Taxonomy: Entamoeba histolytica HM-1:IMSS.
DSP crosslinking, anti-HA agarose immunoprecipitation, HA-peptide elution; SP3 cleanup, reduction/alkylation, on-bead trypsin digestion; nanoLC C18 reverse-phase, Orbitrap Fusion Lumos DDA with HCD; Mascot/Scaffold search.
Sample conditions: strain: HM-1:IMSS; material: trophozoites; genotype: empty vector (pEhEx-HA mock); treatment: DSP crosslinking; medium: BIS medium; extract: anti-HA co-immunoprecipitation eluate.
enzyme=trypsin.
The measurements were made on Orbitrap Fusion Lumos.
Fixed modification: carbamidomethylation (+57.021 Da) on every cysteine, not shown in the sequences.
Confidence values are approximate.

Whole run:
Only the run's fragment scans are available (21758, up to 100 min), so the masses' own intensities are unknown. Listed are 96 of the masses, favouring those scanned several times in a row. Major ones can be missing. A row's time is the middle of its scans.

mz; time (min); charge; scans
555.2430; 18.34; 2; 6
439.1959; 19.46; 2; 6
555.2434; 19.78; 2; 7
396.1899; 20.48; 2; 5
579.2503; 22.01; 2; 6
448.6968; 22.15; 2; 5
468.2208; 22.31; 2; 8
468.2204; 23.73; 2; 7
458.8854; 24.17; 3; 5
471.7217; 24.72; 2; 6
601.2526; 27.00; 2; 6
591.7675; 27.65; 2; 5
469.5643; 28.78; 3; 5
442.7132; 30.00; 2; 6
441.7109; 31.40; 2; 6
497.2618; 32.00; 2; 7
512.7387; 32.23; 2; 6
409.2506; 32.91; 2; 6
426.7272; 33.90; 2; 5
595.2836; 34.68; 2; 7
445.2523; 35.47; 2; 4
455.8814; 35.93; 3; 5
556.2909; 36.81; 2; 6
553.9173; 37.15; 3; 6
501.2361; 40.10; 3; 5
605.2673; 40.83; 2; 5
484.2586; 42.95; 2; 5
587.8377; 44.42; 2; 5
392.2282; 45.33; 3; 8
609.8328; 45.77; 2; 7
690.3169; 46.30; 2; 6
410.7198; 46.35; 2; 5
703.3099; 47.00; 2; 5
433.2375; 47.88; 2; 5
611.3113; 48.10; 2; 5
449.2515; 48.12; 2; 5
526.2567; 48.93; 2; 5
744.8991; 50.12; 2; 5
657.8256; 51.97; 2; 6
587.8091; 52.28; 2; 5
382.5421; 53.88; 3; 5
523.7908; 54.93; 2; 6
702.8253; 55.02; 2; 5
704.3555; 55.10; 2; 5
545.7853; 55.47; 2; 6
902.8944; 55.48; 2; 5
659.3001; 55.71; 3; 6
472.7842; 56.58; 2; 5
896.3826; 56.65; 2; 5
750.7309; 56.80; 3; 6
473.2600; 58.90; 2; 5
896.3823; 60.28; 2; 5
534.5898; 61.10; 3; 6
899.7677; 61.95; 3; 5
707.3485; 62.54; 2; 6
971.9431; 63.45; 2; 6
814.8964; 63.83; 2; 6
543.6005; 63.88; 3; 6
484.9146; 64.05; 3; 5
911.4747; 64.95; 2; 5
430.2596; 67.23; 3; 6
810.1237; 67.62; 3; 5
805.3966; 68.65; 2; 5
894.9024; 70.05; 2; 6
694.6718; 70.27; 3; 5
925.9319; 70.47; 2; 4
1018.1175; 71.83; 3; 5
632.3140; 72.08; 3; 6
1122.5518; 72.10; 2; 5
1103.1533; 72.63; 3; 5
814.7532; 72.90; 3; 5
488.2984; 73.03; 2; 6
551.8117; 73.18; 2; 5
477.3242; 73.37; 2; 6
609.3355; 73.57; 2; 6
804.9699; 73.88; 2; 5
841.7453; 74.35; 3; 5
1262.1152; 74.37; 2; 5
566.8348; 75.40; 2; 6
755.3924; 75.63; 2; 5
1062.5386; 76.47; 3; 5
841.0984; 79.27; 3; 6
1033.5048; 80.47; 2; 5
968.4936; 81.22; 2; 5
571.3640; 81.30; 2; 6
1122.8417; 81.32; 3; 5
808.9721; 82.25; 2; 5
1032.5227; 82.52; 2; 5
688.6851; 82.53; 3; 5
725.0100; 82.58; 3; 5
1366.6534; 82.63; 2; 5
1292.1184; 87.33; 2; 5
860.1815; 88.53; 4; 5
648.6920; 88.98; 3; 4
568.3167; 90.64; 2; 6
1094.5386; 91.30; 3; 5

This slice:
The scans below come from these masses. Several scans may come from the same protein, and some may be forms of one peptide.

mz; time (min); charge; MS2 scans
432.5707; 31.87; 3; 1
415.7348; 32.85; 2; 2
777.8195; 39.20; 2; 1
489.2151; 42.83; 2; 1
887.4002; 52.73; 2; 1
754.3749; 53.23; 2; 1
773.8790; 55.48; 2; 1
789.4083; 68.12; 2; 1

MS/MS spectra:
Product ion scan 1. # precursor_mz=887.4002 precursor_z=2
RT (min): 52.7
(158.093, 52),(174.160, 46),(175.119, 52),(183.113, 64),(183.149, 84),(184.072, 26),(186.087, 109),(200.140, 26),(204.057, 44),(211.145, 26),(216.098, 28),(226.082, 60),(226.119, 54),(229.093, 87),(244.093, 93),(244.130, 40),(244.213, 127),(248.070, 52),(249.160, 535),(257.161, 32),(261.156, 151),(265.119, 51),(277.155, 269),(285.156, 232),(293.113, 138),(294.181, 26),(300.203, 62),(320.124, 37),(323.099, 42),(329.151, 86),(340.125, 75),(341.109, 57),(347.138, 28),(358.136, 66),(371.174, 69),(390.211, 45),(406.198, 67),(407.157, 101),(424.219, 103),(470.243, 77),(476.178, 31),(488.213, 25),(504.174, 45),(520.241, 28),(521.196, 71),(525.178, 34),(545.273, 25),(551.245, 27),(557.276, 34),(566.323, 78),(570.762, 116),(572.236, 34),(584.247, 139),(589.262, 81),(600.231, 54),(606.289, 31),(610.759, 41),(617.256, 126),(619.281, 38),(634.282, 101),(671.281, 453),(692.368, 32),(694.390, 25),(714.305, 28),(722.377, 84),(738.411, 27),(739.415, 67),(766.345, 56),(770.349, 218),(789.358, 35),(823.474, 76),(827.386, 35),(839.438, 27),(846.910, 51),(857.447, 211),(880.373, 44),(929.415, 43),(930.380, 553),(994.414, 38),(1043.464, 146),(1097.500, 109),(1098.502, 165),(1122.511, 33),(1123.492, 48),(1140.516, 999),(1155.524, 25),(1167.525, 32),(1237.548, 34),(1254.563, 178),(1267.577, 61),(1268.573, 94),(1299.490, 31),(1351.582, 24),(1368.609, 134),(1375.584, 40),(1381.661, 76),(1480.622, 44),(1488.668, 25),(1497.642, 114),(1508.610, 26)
Potential peptides:
- IYENNPICVSCYNK	99%
Protein: LIM zinc finger domain containing protein (EHI_001070, C4M1I7)
Peak identities: 1140.52: y9 | 930.38: y7 | 249.16: a2 | 671.28: y5 | 277.16: b2 | 770.35: y6 | 1254.56: y10 | 261.16: y2 | 1043.46: y8 | 584.25: y4 | 293.11: internal YE | 1368.61: y11 | 617.26: b5-17 | 570.76: y9(2+) | 1497.64: y12 | 424.22: y3 | 407.16: internal YEN | 634.28: b5 | 244.09: internal EN | 229.09: internal NN | 183.15: internal PI-28 | 470.24: internal PICV | 340.13: internal ENN-18 | 521.20: internal YENN | 371.17: internal PIC | 406.20: b3 | 358.14: internal ENN | 226.08: internal EN-18 | 248.07: internal SC | 265.12: internal YE-28 | 1123.49: y9-17 | 1480.62: y12-17 | 244.13: y2-17 | 827.39: b7-17 | 557.28: internal PICVS | 525.18: internal SCYN | 1122.51: y9-18 | 606.29: a5 | 714.31: b6-17 | 520.24: b4 | 347.14: internal CVS | 216.10: internal EN-28 | 211.15: internal PI | 1351.58: y11-17

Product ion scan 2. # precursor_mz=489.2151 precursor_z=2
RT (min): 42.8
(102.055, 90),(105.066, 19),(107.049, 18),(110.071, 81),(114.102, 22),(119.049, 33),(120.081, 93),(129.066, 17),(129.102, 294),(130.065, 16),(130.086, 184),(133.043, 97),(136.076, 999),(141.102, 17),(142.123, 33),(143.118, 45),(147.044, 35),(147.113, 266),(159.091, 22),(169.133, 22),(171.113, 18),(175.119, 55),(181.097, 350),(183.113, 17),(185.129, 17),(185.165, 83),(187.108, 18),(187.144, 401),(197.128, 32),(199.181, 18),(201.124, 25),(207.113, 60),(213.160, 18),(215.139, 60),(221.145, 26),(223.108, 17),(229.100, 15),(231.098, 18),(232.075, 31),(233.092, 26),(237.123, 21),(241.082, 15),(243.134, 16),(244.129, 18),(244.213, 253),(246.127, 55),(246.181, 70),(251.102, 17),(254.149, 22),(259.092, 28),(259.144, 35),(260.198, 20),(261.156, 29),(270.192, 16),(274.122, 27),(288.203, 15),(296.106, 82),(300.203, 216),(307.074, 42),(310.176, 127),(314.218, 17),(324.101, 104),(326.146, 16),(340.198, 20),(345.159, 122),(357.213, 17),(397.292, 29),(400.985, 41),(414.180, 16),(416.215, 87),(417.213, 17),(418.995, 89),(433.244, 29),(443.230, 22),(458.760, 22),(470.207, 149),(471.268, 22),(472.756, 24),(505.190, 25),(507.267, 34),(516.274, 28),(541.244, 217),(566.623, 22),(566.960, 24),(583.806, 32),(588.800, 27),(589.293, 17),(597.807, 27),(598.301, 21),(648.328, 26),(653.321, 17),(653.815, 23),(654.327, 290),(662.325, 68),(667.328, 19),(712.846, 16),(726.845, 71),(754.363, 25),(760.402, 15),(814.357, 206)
Potential peptides:
- YCLACYK	99%
Protein: LIM zinc finger domain containing protein (EHI_001070, C4M1I7)
Peak identities: 136.08: Y immonium | 129.10: y1-18 | 654.33: y5 | 147.11: y1 | 541.24: y4 | 814.36: y6 | 130.09: y1-17 | 470.21: y3 | 310.18: y2 | 345.16: internal CLA | 324.10: b2 | 133.04: C(cam) immonium | 296.11: a2 | 505.19: internal CLAC

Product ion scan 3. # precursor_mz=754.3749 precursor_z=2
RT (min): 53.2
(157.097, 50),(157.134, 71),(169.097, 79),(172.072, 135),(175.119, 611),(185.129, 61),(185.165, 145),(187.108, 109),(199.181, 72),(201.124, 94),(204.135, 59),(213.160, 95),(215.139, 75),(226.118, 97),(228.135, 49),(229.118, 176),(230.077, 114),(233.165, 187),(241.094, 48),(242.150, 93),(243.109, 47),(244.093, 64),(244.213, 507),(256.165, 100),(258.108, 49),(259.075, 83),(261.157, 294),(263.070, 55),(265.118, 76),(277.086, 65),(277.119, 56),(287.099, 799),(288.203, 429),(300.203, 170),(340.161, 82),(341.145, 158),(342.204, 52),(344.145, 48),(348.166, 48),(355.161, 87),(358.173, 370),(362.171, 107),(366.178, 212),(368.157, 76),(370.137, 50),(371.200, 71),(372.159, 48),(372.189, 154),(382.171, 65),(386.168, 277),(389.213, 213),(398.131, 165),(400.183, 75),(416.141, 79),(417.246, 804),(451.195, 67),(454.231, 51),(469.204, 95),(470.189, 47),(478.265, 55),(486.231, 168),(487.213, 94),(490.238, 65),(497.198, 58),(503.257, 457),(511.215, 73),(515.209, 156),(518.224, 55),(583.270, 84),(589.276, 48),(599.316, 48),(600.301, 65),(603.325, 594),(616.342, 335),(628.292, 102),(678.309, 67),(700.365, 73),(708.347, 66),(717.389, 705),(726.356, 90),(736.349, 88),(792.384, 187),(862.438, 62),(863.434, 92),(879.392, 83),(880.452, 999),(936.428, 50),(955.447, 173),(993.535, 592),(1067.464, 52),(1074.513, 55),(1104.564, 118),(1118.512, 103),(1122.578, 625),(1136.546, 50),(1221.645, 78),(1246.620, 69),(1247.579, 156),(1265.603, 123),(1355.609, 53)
Potential peptides:
- GGGDVELYTLNQGGK	99%
Protein: Protein kinase, putative (EHI_135190, C4M105)
Peak identities: 880.45: y8 | 287.10: b4 | 717.39: y7 | 1122.58: y10 | 993.54: y9 | 503.26: y5 | 358.17: a5 | 616.34: y6 | 261.16: y3 | 386.17: b5 | 389.21: y4 | 229.12: internal VE | 486.23: y5-17 | 515.21: b6 | 1247.58: b12 | 372.19: y4-17 | 172.07: b3 | 1104.56: y10-18 | 230.08: internal GGD | 187.11: y2-17 | 628.29: b7 | 487.21: a6 | 201.12: internal VE-28 | 1221.65: y11 | 265.12: internal YT | 368.16: b5-18 | 215.14: internal TL | 700.37: y7-17 | 371.20: y4-18 | 600.30: a7 | 862.44: y8-18 | 204.14: y2 | 497.20: b6-18 | 342.20: internal VEL | 228.14: internal LN | 344.15: internal DVE | 599.32: y6-17 | 243.11: internal NQ

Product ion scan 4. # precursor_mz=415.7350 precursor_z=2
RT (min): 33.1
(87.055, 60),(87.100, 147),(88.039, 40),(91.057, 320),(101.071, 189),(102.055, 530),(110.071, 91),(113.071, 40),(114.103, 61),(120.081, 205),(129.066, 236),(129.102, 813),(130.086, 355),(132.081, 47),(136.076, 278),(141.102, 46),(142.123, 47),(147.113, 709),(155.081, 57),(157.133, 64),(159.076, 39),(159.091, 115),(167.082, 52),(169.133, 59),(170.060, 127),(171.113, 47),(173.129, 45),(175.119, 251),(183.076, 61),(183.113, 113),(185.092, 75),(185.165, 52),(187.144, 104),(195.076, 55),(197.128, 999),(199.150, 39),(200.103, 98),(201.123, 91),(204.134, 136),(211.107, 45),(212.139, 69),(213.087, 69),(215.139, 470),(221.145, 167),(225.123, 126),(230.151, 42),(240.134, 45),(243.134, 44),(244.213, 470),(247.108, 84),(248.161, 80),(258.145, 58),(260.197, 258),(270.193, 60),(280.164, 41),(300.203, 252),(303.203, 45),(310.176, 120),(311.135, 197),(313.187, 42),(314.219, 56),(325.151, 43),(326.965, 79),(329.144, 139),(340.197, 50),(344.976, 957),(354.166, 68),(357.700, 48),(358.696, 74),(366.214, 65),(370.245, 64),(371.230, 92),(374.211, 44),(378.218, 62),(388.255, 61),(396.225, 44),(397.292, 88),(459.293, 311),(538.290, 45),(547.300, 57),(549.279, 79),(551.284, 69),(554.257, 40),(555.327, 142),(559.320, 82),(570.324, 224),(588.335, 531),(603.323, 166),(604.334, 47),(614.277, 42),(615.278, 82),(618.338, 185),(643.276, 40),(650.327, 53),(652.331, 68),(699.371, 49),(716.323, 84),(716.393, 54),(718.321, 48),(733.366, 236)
Potential peptides:
- EIEAQLK	98%
Protein: LIM zinc finger domain containing protein (EHI_001070, C4M1I7)
Peak identities: 129.10: y1-18 | 147.11: y1 | 588.34: y5 | 102.06: a1 | 215.14: a2 | 130.09: y1-17 | 459.29: y4 | 260.20: y2 | 570.32: y5-18 | 311.14: internal EAQ-18 | 101.07: Q immonium | 329.14: internal EAQ | 225.12: b2-18 | 371.23: y3-17 | 354.17: b3-18 | 370.25: y3-18 | 388.26: y3 | 243.13: b2 | 313.19: internal AQL | 230.15: y4(2+)

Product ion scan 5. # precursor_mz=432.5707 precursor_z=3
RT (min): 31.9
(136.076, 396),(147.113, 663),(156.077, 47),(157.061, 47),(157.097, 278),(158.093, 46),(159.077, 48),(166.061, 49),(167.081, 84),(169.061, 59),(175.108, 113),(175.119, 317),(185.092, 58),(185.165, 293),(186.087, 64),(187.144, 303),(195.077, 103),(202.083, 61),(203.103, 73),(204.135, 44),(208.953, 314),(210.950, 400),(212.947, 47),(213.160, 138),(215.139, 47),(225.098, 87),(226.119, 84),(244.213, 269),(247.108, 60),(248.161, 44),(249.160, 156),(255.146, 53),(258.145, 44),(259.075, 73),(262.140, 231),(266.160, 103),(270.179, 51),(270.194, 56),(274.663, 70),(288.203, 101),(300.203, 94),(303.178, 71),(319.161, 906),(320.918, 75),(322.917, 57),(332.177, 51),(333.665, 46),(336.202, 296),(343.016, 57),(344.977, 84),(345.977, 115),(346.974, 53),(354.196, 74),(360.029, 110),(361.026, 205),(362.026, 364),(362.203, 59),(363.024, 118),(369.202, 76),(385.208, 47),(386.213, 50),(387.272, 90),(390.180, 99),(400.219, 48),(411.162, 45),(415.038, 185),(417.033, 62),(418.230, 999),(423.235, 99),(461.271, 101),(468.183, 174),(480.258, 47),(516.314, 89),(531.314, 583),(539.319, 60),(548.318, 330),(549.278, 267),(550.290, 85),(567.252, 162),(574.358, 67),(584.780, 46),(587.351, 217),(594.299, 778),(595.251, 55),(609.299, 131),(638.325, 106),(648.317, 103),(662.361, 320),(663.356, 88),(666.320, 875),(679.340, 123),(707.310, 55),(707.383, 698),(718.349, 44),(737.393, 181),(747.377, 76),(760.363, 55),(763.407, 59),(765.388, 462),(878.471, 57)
Potential peptides:
- VVHSGEGVIVGDK	99%
Protein: LIM zinc finger domain containing protein (EHI_001070, C4M1I7)
Peak identities: 418.23: y4 | 319.16: y3 | 666.32: b7 | 147.11: y1 | 531.31: y5 | 765.39: b8 | 336.20: b3 | 549.28: y11(2+) | 262.14: y2 | 737.39: a8 | 609.30: b6 | 638.33: a7 | 266.16: y5(2+) | 423.24: b4 | 747.38: b8-18 | 878.47: b9 | 270.18: internal GVI | 400.22: y4-18 | 385.21: internal IVGD | 480.26: b5 | 333.67: b7(2+) | 411.16: internal HSGE

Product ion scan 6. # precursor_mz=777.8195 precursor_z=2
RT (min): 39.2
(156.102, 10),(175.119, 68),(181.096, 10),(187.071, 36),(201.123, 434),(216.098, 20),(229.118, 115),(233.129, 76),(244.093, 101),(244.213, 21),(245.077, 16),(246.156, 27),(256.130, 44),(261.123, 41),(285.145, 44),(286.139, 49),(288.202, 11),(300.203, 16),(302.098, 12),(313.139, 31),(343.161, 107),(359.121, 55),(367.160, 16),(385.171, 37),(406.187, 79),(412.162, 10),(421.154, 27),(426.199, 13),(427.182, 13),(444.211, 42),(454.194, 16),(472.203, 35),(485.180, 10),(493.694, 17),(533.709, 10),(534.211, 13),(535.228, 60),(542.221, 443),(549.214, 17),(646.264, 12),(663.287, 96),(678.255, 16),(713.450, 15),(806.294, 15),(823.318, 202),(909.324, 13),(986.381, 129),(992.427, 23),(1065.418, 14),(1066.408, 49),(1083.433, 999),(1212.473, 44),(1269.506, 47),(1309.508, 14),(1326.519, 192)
Potential peptides:
- DIGGEPYCQECAR	99%
Protein: LIM zinc finger domain containing protein (EHI_001070, C4M1I7)
Peak identities: 1083.43: y8 | 542.22: y8(2+) | 201.12: a2 | 823.32: y6 | 1326.52: y11 | 986.38: y7 | 229.12: b2 | 343.16: b4 | 244.09: internal GGE | 663.29: y5 | 406.19: y3 | 233.13: internal PY-28 | 175.12: y1 | 535.23: y4 | 286.14: b3 | 1066.41: y8-17 | 1269.51: y10 | 1212.47: y9 | 444.21: a5 | 261.12: internal PY | 187.07: internal GE | 472.20: b5 | 246.16: y2 | 421.15: internal PYC | 493.69: y7(2+) | 549.21: internal PYCQ | 678.26: internal PYCQE | 454.19: b5-18 | 806.29: y6-17 | 1065.42: y8-18 | 534.21: y8-17(2+) iso1 | 646.26: y5-17 | 412.16: y6(2+) | 533.71: y8-17(2+) | 485.18: y7-17(2+)

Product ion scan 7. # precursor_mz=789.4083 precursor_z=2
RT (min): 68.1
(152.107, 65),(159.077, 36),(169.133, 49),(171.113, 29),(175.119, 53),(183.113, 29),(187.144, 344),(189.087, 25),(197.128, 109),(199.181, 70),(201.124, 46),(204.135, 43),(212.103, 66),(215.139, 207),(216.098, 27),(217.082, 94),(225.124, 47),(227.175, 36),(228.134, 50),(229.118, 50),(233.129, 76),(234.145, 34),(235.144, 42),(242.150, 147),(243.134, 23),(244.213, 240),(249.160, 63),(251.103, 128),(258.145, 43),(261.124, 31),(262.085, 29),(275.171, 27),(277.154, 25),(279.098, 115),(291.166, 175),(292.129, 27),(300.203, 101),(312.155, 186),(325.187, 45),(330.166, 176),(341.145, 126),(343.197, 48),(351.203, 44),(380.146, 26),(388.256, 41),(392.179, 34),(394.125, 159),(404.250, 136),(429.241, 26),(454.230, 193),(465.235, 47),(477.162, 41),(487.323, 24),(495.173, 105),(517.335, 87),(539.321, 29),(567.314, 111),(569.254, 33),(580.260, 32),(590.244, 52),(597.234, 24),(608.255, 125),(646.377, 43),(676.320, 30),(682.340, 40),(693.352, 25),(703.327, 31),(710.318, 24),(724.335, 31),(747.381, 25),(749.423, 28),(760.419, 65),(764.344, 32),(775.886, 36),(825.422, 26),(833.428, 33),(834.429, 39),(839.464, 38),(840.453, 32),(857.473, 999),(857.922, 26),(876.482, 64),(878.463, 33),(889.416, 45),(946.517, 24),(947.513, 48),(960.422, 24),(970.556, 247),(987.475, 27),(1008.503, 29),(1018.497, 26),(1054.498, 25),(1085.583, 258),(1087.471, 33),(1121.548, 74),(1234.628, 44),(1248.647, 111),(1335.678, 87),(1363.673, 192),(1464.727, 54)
Potential peptides:
- LTDYDLPNELIGSK	99%
Protein: Protein kinase, putative (EHI_135190, C4M105)
Peak identities: 857.47: y8 | 187.14: a2 | 1085.58: y10 | 970.56: y9 | 215.14: b2 | 454.23: internal LPNE | 1363.67: y12 | 312.16: b3-18 | 330.17: b3 | 291.17: y3 | 394.13: internal DYD | 404.25: y4 | 251.10: internal DY-28 | 341.15: internal PNE | 608.26: b5 | 279.10: internal DY | 1248.65: y11 | 567.31: internal PNELI | 197.13: b2-18 | 495.17: internal TDYD | 217.08: internal TD | 517.34: y5 | 199.18: internal LI-28 | 212.10: internal PN | 760.42: y7 | 1464.73: y13 | 590.24: b5-18 | 229.12: internal DL | 225.12: internal EL-18 | 201.12: internal DL-28 | 325.19: internal LPN | 258.15: internal IGS | 646.38: y6 | 682.34: y12(2+) | 839.46: y8-18 | 227.18: internal LI | 234.15: y2 | 392.18: internal YDL | 580.26: a5 | 840.45: y8-17 | 703.33: b6-18 | 171.11: internal IG | 380.15: internal TDY | 429.24: y8(2+) | 189.09: internal TD-28 | 243.13: internal EL

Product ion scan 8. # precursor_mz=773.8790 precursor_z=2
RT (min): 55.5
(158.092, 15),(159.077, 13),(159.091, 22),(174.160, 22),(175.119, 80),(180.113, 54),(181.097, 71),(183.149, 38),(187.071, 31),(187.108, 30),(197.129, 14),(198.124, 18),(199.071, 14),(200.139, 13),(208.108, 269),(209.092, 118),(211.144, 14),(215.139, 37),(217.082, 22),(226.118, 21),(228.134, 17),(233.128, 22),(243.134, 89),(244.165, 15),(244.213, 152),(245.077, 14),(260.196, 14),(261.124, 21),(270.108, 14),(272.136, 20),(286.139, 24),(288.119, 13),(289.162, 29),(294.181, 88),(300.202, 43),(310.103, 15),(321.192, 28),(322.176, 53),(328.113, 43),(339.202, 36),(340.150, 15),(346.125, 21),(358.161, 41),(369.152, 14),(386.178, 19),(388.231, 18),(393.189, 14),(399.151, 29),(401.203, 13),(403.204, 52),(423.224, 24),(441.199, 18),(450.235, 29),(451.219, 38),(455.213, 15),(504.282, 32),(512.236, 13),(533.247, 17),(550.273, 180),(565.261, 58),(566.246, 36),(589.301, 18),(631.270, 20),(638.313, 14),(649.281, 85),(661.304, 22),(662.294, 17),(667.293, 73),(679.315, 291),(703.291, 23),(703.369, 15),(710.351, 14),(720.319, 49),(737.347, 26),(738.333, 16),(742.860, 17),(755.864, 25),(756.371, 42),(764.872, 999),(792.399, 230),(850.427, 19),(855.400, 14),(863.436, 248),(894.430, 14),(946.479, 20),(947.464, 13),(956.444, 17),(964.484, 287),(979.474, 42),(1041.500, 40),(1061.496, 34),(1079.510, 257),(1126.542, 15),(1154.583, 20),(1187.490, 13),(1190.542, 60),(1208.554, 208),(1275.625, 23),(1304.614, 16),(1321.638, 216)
Potential peptides:
- QPIEDTAIEFNNR	99%
Protein: LIM zinc finger domain containing protein (EHI_001070, C4M1I7)
Peak identities: 764.87: parent-18(2+) | 679.32: y5 | 964.48: y8 | 208.11: b2-18 | 1079.51: y9 | 863.44: y7 | 792.40: y6 | 1321.64: y11 | 1208.55: y10 | 550.27: y4 | 209.09: b2-17 | 243.13: internal IE | 175.12: y1 | 667.29: b6-17 | 1190.54: y10-18 | 565.26: b5-18 | 322.18: b3-17 | 403.20: y3 | 328.11: internal EDT-18 | 979.47: b9-18 | 358.16: internal IED | 183.15: internal PI-28 | 451.22: b4-17 | 215.14: internal IE-28 | 339.20: b3 | 566.25: b5-17 | 1061.50: y9-18 | 450.24: b4-18 | 289.16: y2 | 321.19: b3-18 | 737.35: b7-18 | 661.30: y5-18 | 217.08: internal DT | 226.12: b2 | 346.13: internal EDT | 272.14: y2-17 | 946.48: y8-18 | 850.43: b8-18 | 386.18: y3-17 | 198.12: a2 | 662.29: y5-17 | 533.25: y4-17 | 738.33: b7-17 | 1304.61: y11-17 | 158.09: y1-17 | 340.15: internal IED-18 | 1126.54: b10-18 | 455.21: internal PIED | 270.11: internal DTA-18 | 199.07: internal DT-18 | 211.14: internal PI | 245.08: internal ED | 288.12: internal DTA | 947.46: y8-17 | 401.20: internal DTAI

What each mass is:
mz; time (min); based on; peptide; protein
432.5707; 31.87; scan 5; VVHSGEGVIVGDK; LIM zinc finger domain containing protein (C4M1I7)
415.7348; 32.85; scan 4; EIEAQLK; LIM zinc finger domain containing protein (C4M1I7)
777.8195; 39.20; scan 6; DIGGEPYCQECAR; LIM zinc finger domain containing protein (C4M1I7)
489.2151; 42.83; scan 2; YCLACYK; LIM zinc finger domain containing protein (C4M1I7)
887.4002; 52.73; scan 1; IYENNPICVSCYNK; LIM zinc finger domain containing protein (C4M1I7)
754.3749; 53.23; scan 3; GGGDVELYTLNQGGK; Protein kinase, putative (C4M105)
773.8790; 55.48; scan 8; QPIEDTAIEFNNR; LIM zinc finger domain containing protein (C4M1I7)
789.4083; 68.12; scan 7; LTDYDLPNELIGSK; Protein kinase, putative (C4M105)

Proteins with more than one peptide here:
- Scans 1, 2, 4, 5, 6 and 8: 6 peptides of LIM zinc finger domain containing protein (EHI_001070, C4M1I7). These scans cover residues 97-109, 132-144, 202-208, 280-292, 315-328 and 372-378 of its 387 residues.
- Scans 3 and 7: 2 peptides of Protein kinase, putative (EHI_135190, C4M105). These scans cover residues 181-195 and 704-717 of its 895 residues.